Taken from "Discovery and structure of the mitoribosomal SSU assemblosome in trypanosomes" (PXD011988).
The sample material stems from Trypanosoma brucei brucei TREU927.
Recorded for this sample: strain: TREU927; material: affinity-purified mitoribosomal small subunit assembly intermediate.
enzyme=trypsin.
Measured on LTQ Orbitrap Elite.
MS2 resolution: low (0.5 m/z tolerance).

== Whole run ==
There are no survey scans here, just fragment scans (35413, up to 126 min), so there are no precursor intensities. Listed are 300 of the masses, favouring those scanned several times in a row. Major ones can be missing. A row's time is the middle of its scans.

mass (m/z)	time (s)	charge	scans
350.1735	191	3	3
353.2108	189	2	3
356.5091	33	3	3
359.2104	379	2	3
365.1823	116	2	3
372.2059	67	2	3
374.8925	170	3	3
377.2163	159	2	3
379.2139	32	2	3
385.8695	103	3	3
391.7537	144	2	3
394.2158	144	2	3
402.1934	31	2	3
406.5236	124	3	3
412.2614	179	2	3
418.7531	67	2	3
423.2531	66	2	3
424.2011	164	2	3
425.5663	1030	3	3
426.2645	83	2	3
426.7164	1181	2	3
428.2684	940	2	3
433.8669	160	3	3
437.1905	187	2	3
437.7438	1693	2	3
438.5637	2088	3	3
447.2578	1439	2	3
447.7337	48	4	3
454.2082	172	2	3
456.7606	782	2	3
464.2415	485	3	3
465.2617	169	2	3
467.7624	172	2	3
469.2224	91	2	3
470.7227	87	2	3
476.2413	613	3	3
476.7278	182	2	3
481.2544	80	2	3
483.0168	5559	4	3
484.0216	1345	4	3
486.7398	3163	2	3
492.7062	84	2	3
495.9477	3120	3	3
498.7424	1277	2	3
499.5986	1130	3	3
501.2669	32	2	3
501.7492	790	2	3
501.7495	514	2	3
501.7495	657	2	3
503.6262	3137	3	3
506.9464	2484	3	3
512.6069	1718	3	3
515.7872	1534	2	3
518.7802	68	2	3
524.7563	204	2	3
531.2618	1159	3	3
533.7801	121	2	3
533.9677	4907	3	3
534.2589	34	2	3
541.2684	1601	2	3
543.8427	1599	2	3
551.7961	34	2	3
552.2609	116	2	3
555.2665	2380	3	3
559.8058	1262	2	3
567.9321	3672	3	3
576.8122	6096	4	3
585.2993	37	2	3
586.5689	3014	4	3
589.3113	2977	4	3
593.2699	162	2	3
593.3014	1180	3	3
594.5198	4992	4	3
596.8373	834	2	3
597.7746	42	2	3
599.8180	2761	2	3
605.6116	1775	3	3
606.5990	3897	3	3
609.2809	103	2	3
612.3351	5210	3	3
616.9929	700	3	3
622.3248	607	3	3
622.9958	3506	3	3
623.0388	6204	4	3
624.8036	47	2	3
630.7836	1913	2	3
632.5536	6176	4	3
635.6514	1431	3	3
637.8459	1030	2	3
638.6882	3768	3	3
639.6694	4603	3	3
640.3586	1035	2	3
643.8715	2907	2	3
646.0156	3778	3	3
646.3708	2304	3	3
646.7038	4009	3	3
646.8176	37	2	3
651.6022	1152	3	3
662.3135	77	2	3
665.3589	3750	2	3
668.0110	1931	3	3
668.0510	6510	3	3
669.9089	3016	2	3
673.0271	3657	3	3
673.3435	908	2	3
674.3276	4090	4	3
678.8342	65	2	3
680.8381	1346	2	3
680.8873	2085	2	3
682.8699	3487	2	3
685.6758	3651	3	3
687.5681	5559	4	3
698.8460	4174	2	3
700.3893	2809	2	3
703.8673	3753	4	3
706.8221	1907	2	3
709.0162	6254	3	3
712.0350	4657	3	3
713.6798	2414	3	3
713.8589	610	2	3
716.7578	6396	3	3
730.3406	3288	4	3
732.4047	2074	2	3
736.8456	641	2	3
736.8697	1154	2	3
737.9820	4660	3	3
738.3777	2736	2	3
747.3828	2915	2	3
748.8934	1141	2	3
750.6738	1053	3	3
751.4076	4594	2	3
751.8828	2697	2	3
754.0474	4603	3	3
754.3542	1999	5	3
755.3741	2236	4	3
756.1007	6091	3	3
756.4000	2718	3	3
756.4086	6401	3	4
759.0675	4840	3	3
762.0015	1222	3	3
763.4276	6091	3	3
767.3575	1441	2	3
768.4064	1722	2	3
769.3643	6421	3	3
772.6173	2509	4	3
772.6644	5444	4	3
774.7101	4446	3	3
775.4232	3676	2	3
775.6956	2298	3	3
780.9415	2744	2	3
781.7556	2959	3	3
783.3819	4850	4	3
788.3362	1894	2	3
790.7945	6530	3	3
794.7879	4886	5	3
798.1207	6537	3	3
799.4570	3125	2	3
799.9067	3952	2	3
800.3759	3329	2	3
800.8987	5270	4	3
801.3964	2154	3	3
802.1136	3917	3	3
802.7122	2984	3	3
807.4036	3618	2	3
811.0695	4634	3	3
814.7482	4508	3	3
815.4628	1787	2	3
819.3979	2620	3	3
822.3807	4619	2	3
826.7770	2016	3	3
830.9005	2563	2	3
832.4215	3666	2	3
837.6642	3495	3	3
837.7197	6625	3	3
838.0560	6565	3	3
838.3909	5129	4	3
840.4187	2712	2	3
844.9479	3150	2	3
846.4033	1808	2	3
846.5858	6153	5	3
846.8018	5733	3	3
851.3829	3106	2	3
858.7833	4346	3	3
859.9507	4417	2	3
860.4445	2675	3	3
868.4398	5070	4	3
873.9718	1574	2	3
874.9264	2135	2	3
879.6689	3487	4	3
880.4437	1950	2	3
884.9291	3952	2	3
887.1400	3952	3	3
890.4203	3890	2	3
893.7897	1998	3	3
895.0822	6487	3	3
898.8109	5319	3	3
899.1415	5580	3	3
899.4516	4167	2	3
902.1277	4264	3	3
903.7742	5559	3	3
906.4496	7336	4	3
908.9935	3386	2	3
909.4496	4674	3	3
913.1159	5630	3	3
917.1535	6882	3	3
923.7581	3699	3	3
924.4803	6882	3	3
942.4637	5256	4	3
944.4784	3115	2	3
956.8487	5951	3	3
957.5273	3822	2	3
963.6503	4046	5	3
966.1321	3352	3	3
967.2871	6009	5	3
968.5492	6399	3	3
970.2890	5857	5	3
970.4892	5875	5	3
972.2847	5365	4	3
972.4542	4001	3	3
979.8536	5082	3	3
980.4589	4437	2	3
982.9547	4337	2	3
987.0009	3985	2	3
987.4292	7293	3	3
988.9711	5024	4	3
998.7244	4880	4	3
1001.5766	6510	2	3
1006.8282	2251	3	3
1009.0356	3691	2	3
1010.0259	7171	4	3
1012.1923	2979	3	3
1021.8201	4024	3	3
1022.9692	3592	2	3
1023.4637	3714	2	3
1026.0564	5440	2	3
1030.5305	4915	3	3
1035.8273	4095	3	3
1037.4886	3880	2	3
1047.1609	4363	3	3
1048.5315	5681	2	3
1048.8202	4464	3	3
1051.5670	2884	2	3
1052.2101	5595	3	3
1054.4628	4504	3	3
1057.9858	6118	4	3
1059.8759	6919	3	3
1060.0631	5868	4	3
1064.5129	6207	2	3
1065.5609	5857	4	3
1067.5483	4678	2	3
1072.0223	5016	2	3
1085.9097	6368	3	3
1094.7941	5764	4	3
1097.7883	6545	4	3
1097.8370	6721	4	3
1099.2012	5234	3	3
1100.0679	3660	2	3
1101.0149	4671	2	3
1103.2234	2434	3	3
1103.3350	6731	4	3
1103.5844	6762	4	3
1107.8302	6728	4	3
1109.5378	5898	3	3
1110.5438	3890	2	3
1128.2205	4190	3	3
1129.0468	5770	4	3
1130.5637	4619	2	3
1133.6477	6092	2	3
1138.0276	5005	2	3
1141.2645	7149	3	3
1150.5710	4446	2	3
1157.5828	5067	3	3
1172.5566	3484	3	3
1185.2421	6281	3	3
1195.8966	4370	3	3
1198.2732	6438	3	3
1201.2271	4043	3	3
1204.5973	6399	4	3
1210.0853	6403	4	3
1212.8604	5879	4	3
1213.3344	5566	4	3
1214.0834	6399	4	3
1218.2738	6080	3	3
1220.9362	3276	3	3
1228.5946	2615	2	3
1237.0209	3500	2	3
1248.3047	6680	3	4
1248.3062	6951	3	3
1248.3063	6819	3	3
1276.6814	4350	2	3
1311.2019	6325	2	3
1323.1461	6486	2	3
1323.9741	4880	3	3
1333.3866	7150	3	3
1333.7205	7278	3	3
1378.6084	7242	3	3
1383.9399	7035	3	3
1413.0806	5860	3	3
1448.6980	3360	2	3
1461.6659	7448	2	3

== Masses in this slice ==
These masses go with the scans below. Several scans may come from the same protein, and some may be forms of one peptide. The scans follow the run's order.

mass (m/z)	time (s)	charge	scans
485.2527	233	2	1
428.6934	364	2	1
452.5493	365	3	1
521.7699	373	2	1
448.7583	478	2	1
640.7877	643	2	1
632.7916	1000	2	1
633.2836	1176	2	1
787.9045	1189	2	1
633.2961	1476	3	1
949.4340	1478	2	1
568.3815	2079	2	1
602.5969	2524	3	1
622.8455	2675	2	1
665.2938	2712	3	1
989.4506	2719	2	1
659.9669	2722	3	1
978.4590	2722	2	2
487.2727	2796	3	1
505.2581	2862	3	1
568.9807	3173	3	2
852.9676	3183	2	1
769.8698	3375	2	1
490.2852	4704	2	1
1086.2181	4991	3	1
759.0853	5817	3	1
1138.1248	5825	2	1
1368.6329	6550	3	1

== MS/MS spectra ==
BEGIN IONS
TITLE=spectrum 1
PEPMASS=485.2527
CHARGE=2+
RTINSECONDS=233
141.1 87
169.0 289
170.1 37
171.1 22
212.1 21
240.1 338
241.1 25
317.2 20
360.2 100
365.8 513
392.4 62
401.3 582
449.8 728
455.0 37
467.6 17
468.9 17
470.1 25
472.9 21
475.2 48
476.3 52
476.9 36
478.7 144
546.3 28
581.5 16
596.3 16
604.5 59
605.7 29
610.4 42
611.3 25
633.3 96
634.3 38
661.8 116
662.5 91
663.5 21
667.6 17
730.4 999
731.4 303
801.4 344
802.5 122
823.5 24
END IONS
Interpretation: APAPSADAAAK, very strong
Peak labels:
141.1 a2
169.0 b2
212.1 a3
240.1 b3
360.2 y4
365.8 y8++
401.3 y9++
449.8 y10++
475.2 y5
476.3 p-H2O++
546.3 y6
610.4 b7
633.3 y7
634.3 y7 isotope
730.4 y8
731.4 y8 isotope
801.4 y9
802.5 y9 isotope
823.5 b10

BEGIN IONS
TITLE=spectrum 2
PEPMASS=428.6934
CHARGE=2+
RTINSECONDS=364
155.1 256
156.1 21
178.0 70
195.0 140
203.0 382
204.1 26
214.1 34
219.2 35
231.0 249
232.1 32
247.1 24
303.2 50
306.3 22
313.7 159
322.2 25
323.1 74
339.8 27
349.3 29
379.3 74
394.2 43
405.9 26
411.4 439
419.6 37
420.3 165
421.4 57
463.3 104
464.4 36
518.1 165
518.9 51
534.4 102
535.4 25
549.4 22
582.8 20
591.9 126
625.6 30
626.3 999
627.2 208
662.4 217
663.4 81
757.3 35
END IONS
Interpretation: VMYC(+57.02)AGR, very strong
Peak labels:
203.0 a2
231.0 b2
303.2 y3
313.7 y5++
379.3 y6++
394.2 b3
463.3 y4
464.4 y4 isotope
626.3 y5
627.2 y5 isotope
757.3 y6

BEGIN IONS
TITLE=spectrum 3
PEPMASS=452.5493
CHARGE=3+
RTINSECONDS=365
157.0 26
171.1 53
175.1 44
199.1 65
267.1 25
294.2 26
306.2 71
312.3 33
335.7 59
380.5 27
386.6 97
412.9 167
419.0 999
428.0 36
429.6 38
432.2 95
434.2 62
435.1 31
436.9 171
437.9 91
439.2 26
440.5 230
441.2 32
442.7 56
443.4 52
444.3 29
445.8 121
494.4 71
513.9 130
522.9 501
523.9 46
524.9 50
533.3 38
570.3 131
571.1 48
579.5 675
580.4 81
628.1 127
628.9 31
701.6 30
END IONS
Interpretation: unassigned

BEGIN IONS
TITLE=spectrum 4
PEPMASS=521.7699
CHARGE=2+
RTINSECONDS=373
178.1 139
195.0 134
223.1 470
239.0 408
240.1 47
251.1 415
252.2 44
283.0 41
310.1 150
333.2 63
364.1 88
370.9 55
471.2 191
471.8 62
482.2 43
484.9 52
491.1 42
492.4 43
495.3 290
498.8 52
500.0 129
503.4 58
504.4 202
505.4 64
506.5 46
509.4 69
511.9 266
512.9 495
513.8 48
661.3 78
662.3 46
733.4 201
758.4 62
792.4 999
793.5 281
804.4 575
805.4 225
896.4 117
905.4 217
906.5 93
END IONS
Interpretation: HIMTNLGEK, strong
Peak labels:
223.1 a2
251.1 b2
333.2 y3
364.1 b3-H2O
512.9 p-H2O++
661.3 y6
792.4 y7
793.5 y7 isotope
896.4 b8
905.4 y8
906.5 y8 isotope

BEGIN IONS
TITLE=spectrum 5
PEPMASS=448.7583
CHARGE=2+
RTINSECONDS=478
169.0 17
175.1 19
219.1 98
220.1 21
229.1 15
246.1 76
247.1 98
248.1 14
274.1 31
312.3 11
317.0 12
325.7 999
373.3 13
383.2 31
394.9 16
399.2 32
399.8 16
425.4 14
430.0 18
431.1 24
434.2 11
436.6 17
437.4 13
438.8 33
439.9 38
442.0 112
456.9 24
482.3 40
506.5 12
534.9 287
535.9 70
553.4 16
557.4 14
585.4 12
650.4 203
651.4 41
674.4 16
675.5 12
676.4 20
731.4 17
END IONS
Interpretation: VFPAVAHR, very strong
Peak labels:
219.1 a2
247.1 b2
325.7 y6++
383.2 y3
399.2 y7++
439.9 p-H2O++
482.3 y4
650.4 y6
651.4 y6 isotope

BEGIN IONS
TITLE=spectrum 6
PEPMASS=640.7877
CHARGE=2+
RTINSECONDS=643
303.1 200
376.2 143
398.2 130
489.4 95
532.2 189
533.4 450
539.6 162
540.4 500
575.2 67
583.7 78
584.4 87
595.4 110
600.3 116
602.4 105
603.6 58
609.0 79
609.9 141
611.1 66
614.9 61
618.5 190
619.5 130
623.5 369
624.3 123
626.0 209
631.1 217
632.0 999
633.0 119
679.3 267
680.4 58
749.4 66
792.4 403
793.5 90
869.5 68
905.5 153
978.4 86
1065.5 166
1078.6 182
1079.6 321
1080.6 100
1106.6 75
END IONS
Interpretation: NTC(+57.02)ILM(+15.99)NDQR, very strong
Peak labels:
303.1 y2
376.2 b3
489.4 b4
532.2 y4
533.4 y8++
583.7 y9++
602.4 b5
632.0 p-H2O++
679.3 y5
680.4 y5 isotope
749.4 b6
792.4 y6
793.5 y6 isotope
905.5 y7
978.4 b8
1065.5 y8
1106.6 b9

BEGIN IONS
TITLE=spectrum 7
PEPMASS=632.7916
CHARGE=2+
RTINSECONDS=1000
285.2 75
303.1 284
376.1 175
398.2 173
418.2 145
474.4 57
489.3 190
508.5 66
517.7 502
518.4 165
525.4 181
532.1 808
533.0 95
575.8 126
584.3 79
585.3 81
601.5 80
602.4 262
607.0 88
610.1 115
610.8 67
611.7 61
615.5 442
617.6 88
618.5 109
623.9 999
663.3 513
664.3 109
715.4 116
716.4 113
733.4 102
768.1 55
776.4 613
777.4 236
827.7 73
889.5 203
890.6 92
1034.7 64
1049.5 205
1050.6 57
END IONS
Relative to scan 6, the neutral mass is about 15.99 Da lighter. The peaks in common include that scan's b3, b4, b5, y2 and y4. Shifted by that mass: that scan's b6 to 733.4, y5 to 663.3, y6 to 776.4, y7 to 889.5, y8 to 1049.5.
Interpretation: NTC(+57.02)ILMNDQR, very strong
Peak labels:
285.2 y2-H2O
303.1 y2
376.1 b3
418.2 y3
489.3 b4
525.4 y8++
532.1 y4
533.0 y4 isotope
575.8 y9++
584.3 b5-H2O
585.3 b5-NH3
602.4 b5
623.9 p-H2O++
663.3 y5
664.3 y5 isotope
715.4 b6-H2O
733.4 b6
776.4 y6
777.4 y6 isotope
889.5 y7
890.6 y7 isotope
1049.5 y8
1050.6 y8 isotope

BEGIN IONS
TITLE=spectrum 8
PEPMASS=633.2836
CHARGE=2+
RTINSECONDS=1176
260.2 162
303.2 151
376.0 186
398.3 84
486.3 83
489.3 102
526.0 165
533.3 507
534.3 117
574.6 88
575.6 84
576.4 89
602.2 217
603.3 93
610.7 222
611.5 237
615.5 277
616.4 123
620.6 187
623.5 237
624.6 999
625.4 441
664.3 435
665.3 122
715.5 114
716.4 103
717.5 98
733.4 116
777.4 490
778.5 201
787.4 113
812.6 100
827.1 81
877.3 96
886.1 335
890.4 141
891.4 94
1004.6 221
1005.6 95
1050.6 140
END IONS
Relative to scan 7, the neutral mass is about 0.98 Da heavier. Recurring here: that scan's b3, b4, b5, b6 and y2.
Interpretation: NTC(+57.02)ILMN(+0.98)DQR, strong
Peak labels:
303.2 y2
376.0 b3
489.3 b4
526.0 y8++
533.3 y4
534.3 y4 isotope
576.4 y9++
602.2 b5
603.3 b5 isotope
624.6 p-H2O++
664.3 y5
665.3 y5 isotope
733.4 b6
777.4 y6
778.5 y6 isotope
890.4 y7
891.4 y7 isotope
1050.6 y8

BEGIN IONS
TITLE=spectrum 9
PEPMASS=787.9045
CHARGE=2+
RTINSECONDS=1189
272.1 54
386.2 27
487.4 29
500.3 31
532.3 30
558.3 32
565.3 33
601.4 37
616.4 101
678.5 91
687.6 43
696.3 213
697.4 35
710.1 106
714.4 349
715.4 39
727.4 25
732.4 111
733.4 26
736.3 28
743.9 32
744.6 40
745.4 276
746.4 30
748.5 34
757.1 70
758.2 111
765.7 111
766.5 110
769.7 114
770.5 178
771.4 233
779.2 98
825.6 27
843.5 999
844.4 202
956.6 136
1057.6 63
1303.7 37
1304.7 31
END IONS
Interpretation: TVTDTTLPTSATNPR, very strong
Peak labels:
272.1 y2
386.2 y3
487.4 y4
500.3 b5-H2O
558.3 y5
601.4 b6-H2O
714.4 b7-H2O
732.4 b7
733.4 b7 isotope
779.2 p-H2O++
825.6 y8-H2O
843.5 y8
844.4 y8 isotope
956.6 y9
1057.6 y10
1303.7 b13
1304.7 b13 isotope

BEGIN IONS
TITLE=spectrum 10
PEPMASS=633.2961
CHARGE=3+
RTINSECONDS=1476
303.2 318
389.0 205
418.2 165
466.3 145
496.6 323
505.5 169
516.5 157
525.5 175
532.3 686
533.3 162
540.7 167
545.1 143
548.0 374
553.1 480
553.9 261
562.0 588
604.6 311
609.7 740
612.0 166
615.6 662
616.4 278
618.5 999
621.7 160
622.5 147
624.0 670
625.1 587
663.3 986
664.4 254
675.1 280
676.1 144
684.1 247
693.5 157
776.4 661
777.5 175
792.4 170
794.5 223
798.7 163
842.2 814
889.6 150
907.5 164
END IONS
Against scan 7, this peptide measures about 633.30 Da heavier. Shared peaks include scan 7's y2, y3, y4, y5, y6, y7 and y8++.
Interpretation: TNFDRNTC(+57.02)ILMNDQR, strong
Peak labels:
303.2 y2
389.0 y6++
418.2 y3
505.5 b8++
525.5 y8++
532.3 y4
533.3 y4 isotope
562.0 b9++ or y13+++
618.5 b10++
663.3 y5
664.4 y5 isotope
684.1 b11++
776.4 y6
777.5 y6 isotope
798.7 b13++
842.2 y13++
889.6 y7

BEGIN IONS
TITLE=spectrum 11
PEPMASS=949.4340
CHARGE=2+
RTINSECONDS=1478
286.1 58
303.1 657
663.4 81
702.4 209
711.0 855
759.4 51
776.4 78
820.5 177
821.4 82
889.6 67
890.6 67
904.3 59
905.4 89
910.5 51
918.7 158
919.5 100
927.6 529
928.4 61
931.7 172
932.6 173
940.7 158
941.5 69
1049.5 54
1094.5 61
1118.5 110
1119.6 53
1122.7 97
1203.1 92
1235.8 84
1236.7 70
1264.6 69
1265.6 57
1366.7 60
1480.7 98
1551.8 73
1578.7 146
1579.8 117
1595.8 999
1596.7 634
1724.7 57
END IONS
The same neutral mass as scan 10, at another charge and at about the same time. Recurring here: that scan's y2, y5, y6 and y7.
Interpretation: TNFDRNTC(+57.02)ILMNDQR, very strong
Peak labels:
286.1 y2-NH3
303.1 y2
663.4 y5
711.0 y11++
776.4 y6
889.6 y7
940.7 p-H2O++
1049.5 y8
1094.5 a9
1122.7 b9
1235.8 b10
1236.7 b10 isotope
1264.6 y10
1265.6 y10 isotope
1366.7 b11
1480.7 b12
1578.7 b13-NH3
1579.8 b13-NH3 isotope
1595.8 b13
1596.7 b13 isotope

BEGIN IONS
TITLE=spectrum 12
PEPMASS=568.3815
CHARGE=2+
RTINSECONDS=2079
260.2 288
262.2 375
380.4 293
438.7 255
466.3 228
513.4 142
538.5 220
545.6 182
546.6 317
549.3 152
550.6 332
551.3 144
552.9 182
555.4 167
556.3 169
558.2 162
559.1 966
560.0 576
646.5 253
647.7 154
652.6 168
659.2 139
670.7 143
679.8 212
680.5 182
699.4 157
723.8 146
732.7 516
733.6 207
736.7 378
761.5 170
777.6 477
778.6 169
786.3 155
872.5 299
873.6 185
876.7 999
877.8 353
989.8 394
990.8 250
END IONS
Interpretation: RLPVPTLVLK, strong
Peak labels:
260.2 y2
466.3 b4
555.4 y5-H2O
559.1 p-H2O++
646.5 b6-H2O
670.7 y6
777.6 b7
778.6 b7 isotope
876.7 b8
877.8 b8 isotope
989.8 b9
990.8 b9 isotope

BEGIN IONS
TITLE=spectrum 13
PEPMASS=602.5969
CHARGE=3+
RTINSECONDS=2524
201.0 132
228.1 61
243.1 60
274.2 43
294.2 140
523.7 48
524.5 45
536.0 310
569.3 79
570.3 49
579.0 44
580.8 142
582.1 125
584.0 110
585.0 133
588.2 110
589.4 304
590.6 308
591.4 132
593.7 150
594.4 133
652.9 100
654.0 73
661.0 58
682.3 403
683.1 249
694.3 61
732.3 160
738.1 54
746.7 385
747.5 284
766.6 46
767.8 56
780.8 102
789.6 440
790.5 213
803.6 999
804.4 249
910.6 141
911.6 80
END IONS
Interpretation: AELEWMQLHSDMC(+57.02)R, very strong
Peak labels:
201.0 b2
523.7 y8++
536.0 y12+++
579.0 y13+++
589.4 y9++
682.3 y10++
732.3 a6
746.7 y11++
803.6 y12++

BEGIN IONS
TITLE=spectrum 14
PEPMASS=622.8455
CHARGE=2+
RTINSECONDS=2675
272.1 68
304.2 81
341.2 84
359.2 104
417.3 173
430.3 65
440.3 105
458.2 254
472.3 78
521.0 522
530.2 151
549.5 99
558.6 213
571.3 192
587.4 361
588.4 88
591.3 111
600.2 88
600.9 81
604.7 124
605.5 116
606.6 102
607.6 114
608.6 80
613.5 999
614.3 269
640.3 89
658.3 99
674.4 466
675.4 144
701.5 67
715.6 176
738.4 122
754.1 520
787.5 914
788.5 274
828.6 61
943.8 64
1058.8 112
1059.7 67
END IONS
Interpretation: VSDGVLSGLIER, very strong
Peak labels:
304.2 y2
341.2 b4-H2O
359.2 b4
417.3 y3
430.3 a5
440.3 b5-H2O
458.2 b5
472.3 y9++
521.0 y10-H2O++
530.2 y10++ or y4
571.3 b6
587.4 y5
588.4 y5 isotope
613.5 p-H2O++
640.3 b7-H2O
658.3 b7
674.4 y6
675.4 y6 isotope
787.5 y7
788.5 y7 isotope
828.6 b9
943.8 y9
1058.8 y10
1059.7 y10 isotope

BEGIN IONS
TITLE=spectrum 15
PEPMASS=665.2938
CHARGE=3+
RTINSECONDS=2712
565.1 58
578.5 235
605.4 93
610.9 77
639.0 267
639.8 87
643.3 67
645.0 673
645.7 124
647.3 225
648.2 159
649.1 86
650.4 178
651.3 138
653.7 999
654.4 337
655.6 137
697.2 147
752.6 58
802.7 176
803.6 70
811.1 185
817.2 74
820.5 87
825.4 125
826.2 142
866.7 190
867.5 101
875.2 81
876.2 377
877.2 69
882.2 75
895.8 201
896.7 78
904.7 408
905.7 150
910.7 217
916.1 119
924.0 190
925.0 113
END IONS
Interpretation: no confident match

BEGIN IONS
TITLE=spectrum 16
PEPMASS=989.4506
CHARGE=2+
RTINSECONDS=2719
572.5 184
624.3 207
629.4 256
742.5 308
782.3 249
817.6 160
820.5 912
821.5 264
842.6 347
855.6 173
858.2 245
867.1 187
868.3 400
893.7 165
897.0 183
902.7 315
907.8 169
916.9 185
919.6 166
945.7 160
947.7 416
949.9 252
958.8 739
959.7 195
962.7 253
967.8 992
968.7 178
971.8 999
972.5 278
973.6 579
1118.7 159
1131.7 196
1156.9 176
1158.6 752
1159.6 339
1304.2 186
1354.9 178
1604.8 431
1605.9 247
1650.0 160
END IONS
Interpretation: WGTGAEGYGTGVPFSDQVK plus a sodium ion in place of a proton (+21.982 Da), site not determined, weak
Peak labels:
624.3 b6
817.6 y16++
820.5 y7
821.5 y7 isotope
868.3 y17++
919.6 y8
1158.6 b12
1159.6 b12 isotope
1354.9 y13
1604.8 b16
1605.9 b16 isotope

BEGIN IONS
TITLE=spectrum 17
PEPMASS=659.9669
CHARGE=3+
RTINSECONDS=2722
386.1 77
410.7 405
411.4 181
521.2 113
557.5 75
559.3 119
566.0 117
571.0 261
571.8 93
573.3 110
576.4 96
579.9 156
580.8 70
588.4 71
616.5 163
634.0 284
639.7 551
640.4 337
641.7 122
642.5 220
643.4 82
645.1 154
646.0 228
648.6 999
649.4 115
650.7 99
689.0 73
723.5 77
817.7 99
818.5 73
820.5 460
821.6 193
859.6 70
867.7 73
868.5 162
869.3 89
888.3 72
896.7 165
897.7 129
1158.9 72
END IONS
Interpretation: WGTGAEGYGTGVPFSDQVK plus a sodium ion in place of a proton (+21.982 Da), site not determined, weak
Peak labels:
410.7 y7++
521.2 b11-H2O++
571.0 b12-H2O++
576.4 y5
579.9 b12++
640.4 y12-H2O++
723.5 y6
817.7 y16++
820.5 y7
821.6 y7 isotope
867.7 y17++
896.7 y18++

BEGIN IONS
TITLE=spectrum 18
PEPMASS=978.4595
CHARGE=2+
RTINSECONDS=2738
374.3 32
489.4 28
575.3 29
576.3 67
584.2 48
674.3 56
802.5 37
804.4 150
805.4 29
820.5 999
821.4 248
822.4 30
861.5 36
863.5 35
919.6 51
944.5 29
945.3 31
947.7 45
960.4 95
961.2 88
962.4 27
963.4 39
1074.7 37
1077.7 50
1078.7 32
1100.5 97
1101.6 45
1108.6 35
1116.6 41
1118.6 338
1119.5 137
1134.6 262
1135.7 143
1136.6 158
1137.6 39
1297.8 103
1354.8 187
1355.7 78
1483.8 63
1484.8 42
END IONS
Interpretation: WGTGAEGYGTGVPFSDQVK, very strong
Peak labels:
489.4 y4
576.3 y5
584.2 b6-H2O
802.5 y7-H2O
804.4 b8-H2O
820.5 y7
821.4 y7 isotope
822.4 b8
861.5 b9-H2O
919.6 y8
1077.7 y10
1078.7 y10 isotope
1108.6 a12
1116.6 y11-H2O
1118.6 b12-H2O
1119.5 b12-H2O isotope
1134.6 y11
1135.7 y11 isotope
1136.6 b12
1137.6 b12 isotope
1297.8 y12
1354.8 y13
1355.7 y13 isotope
1483.8 y14
1484.8 y14 isotope

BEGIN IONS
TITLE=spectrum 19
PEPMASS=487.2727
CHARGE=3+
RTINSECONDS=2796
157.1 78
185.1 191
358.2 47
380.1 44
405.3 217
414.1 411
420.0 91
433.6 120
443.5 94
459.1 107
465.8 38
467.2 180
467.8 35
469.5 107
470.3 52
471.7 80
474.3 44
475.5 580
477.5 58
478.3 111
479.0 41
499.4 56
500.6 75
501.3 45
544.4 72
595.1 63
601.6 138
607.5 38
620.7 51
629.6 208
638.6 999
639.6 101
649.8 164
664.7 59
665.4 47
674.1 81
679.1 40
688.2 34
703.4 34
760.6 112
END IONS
Interpretation: LASTSPFALHIFR, weak
Peak labels:
185.1 b2
544.4 y9++
595.1 y10++
629.6 y11-H2O++
638.6 y11++
674.1 y12++

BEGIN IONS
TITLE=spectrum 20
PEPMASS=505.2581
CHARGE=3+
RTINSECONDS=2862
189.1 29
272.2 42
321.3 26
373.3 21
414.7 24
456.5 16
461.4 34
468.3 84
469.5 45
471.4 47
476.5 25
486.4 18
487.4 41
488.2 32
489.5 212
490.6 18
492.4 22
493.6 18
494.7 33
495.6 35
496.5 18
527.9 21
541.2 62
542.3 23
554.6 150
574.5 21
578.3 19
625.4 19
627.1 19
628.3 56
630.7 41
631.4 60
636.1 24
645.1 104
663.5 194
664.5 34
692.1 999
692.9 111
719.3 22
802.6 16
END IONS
Interpretation: MGAFPHALNWLEK, very strong
Peak labels:
189.1 b2
321.3 b6++
554.6 y9++ or b10-H2O++
663.5 y11++
692.1 y12++

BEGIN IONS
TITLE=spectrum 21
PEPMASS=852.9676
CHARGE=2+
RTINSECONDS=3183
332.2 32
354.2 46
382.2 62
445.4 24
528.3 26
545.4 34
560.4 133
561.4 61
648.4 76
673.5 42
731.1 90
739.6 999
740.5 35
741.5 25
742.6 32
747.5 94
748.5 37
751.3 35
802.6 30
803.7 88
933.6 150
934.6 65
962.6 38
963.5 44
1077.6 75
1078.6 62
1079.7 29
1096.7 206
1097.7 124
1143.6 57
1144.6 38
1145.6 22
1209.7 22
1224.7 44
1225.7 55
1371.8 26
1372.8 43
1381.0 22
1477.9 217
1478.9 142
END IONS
Interpretation: VKPGNIYWVC(+57.02)LLSR, very strong
Peak labels:
354.2 a4
382.2 b4
648.4 y5
739.6 y12++
747.5 y6
748.5 y6 isotope
803.7 y13++
933.6 y7
934.6 y7 isotope
1096.7 y8
1097.7 y8 isotope
1209.7 y9
1477.9 y12
1478.9 y12 isotope

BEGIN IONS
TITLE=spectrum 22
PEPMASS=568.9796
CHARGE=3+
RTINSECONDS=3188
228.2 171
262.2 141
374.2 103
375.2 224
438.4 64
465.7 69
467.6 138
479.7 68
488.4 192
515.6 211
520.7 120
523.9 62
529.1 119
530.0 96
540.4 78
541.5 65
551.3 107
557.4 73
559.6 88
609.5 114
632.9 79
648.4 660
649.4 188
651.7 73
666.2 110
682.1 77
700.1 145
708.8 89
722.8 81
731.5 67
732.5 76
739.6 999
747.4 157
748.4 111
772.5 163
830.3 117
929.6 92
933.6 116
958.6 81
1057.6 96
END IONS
The same neutral mass as scan 21, at another charge and at about the same time. Shared peaks include scan 21's y5, y6, y7 and y12++.
Interpretation: VKPGNIYWVC(+57.02)LLSR, very strong
Peak labels:
228.2 b2
262.2 y2
374.2 y6++
375.2 y3
467.6 y7++
488.4 y4
609.5 b6 or b10++
648.4 y5
649.4 y5 isotope
666.2 b11++
682.1 y11-H2O++
722.8 b12++
739.6 y12++
747.4 y6
772.5 b7
933.6 y7
958.6 b8
1057.6 b9

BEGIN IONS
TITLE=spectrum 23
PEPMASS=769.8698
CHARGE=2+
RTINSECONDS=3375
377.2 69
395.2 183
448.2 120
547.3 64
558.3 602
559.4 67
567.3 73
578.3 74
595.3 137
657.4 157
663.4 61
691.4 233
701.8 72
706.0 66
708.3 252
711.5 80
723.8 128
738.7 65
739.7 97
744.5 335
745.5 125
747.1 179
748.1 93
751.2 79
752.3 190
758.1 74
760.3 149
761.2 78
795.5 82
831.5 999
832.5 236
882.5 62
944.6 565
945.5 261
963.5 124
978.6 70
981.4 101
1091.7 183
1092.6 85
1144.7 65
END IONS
Interpretation: FANDFLSSVYYGR, very strong
Peak labels:
377.2 y3-H2O
395.2 y3
448.2 b4
558.3 y4
559.4 y4 isotope
567.3 a5
578.3 b5-NH3
595.3 b5
657.4 y5
691.4 b6-NH3
708.3 b6
744.5 y6
745.5 y6 isotope
795.5 b7
831.5 y7
832.5 y7 isotope
882.5 b8
944.6 y8
945.5 y8 isotope
963.5 b9-H2O
1091.7 y9
1092.6 y9 isotope
1144.7 b10

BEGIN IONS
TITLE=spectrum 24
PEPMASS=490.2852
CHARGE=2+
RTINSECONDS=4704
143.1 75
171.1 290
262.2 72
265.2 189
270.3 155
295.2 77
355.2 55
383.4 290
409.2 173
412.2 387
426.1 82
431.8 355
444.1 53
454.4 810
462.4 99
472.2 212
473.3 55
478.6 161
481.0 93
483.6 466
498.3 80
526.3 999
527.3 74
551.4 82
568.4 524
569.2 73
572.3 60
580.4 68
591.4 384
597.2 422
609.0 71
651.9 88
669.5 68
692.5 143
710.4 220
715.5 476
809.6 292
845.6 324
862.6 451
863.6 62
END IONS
Interpretation: AVVLANFFV, very strong
Peak labels:
143.1 a2
171.1 b2
265.2 y2
270.3 b3
355.2 a4
383.4 b4
412.2 y3
454.4 b5
526.3 y4
527.3 y4 isotope
551.4 b6-NH3
568.4 b6
569.2 b6 isotope
580.4 y5-NH3
597.2 y5
710.4 y6
715.5 b7
809.6 y7
862.6 b8
863.6 b8 isotope

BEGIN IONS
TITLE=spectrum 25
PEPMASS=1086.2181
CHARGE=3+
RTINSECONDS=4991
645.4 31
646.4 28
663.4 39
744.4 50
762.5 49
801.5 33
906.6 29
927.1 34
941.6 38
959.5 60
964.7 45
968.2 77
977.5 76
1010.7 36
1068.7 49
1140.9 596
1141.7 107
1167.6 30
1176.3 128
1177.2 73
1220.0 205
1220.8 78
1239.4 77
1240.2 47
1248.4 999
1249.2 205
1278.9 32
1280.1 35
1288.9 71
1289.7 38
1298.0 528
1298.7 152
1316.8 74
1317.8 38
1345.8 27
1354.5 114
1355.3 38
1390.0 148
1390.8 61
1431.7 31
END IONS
Interpretation: YDTVAIVGSAPTFPHGVIDPIEELSEIAC(+57.02)R, strong
Peak labels:
645.4 b6-H2O
663.4 b6
744.4 b7-H2O
762.5 b7
801.5 b8-H2O
906.6 b9
968.2 y17++
1140.9 y20++ or b22++
1176.3 y21++
1220.0 y22++
1248.4 y23++
1298.0 y24++
1298.7 y11-H2O
1316.8 y11
1317.8 y11 isotope
1354.5 y25++
1390.0 y26++
1431.7 y12

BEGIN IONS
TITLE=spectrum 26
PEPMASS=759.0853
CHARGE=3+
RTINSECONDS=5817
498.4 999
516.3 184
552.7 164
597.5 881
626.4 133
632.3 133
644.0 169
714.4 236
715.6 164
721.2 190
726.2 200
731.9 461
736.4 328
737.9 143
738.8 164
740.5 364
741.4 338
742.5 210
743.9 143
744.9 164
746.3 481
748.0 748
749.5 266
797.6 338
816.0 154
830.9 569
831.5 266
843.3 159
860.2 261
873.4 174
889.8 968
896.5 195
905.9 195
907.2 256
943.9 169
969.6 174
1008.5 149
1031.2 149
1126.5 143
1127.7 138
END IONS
Interpretation: LMLPQYSVGC(+57.02)VMVSLVPLLR, moderate
Peak labels:
498.4 y4
597.5 y5
644.0 y11++
746.3 b6
797.6 y7
830.9 b15-H2O++
889.8 b16++
896.5 y8

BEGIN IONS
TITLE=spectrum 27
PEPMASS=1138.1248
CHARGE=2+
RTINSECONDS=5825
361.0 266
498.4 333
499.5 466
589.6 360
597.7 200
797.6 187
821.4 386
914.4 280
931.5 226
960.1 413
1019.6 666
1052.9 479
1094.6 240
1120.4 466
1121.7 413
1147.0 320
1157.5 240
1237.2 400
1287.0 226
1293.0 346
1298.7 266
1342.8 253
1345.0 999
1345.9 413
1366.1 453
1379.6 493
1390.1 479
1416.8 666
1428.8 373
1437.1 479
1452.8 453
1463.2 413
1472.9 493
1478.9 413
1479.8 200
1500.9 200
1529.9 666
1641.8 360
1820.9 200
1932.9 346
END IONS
Interpretation: LMLPQYSVGC(+57.02)VMVSLVPLLR, moderate
Peak labels:
498.4 y4
597.7 y5
797.6 y7
914.4 b8-H2O
1287.0 y11
1379.6 b12
1478.9 b13
1479.8 b13 isotope
1529.9 y14
1820.9 y16

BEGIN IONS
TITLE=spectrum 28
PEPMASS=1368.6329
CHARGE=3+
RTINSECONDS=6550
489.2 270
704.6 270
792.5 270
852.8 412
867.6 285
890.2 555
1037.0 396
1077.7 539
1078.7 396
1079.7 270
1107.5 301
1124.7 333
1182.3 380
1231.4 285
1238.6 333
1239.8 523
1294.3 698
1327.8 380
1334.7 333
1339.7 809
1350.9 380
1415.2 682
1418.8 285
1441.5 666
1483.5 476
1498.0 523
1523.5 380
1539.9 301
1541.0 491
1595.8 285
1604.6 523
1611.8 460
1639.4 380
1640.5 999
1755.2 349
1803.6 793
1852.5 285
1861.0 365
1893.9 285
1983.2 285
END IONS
Interpretation: SLGQNPTEAELQDMINEVDQDGSGTIDFPEFLTLMAR, carrying a sodium ion in place of a proton (+21.982 Da) at an undetermined site, weak
Peak labels:
704.6 y6
1077.7 y9
1078.7 y9 isotope
1182.3 y21++
1339.7 y11
1418.8 y25++
1639.4 y29++
1755.2 y16

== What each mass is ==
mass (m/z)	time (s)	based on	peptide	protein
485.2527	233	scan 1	APAPSADAAAK	Tb04.5E12.640
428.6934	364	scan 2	VMYC(+57.02)AGR	Tb04.5E12.640
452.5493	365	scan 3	no label	-
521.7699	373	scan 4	HIMTNLGEK	Calmodulin (P69097)
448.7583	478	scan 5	VFPAVAHR	Tb04.5E12.640
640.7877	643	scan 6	NTC(+57.02)ILM(+15.99)NDQR	Tb04.5E12.640
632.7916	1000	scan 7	NTC(+57.02)ILMNDQR	Tb04.5E12.640
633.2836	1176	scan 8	NTC(+57.02)ILMN(+0.98)DQR	Tb04.5E12.640
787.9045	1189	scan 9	TVTDTTLPTSATNPR	Uncharacterized protein (Q383P0)
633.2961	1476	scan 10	TNFDRNTC(+57.02)ILMNDQR	Tb04.5E12.640
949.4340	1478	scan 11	TNFDRNTC(+57.02)ILMNDQR	Tb04.5E12.640
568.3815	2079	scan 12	RLPVPTLVLK	Uncharacterized protein (Q383P0)
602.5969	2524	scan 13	AELEWMQLHSDMC(+57.02)R	Uncharacterized protein (Q383P0)
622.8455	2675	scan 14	VSDGVLSGLIER	Uncharacterized protein (Q383P0)
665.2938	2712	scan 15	no label	-
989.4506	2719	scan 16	WGTGAEGYGTGVPFSDQVK + a sodium ion in place of a proton (+21.982 Da) (site open) (only a guess)	Tb04.5E12.640, if the peptide is right
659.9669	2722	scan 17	WGTGAEGYGTGVPFSDQVK, carrying a sodium ion in place of a proton (+21.982 Da) at an undetermined site (only a guess)	Tb04.5E12.640, if the peptide is right
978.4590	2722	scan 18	WGTGAEGYGTGVPFSDQVK	Tb04.5E12.640
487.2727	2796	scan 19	LASTSPFALHIFR (uncertain)	Uncharacterized protein (Q383P0), if the peptide is right
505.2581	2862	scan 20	MGAFPHALNWLEK	Uncharacterized protein (Q383P0)
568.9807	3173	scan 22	VKPGNIYWVC(+57.02)LLSR	Tb04.5E12.640
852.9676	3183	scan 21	VKPGNIYWVC(+57.02)LLSR	Tb04.5E12.640
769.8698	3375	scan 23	FANDFLSSVYYGR	Uncharacterized protein (Q383P0)
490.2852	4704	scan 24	AVVLANFFV	Tb04.5E12.640
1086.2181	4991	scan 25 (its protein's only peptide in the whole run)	YDTVAIVGSAPTFPHGVIDPIEELSEIAC(+57.02)R	Tb06.4F7.930 (rests on one peptide)
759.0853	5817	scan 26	LMLPQYSVGC(+57.02)VMVSLVPLLR (uncertain)	Uncharacterized protein (Q383P0), if the peptide is right
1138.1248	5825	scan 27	LMLPQYSVGC(+57.02)VMVSLVPLLR (uncertain)	Uncharacterized protein (Q383P0), if the peptide is right
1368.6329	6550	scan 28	SLGQNPTEAELQDMINEVDQDGSGTIDFPEFLTLMAR and a sodium ion in place of a proton (+21.982 Da), position not fixed by the fragments (only a guess)	Calmodulin (P69097), if the peptide is right

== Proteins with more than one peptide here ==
- Scans 1, 2, 5, 6, 7, 8, 10, 11, 18, 21, 22 and 24: 8 peptides of 50S ribosomal protein L14, putative (Tb04.5E12.640, Q580C1). These scans cover residues 10-20, 48-66, 94-101, 119-132, 144-158, 165-171 and 181-189 of its 189 residues. Scans 16 and 17 may belong here too.
- Scans 9, 12, 13, 14, 20 and 23: 6 peptides of Uncharacterized protein (Tb11.01.2160, Q383P0). These scans cover residues 147-159, 165-174, 286-297, 399-411, 509-523 and 527-540 of its 774 residues. Scans 19, 26 and 27 may belong here too.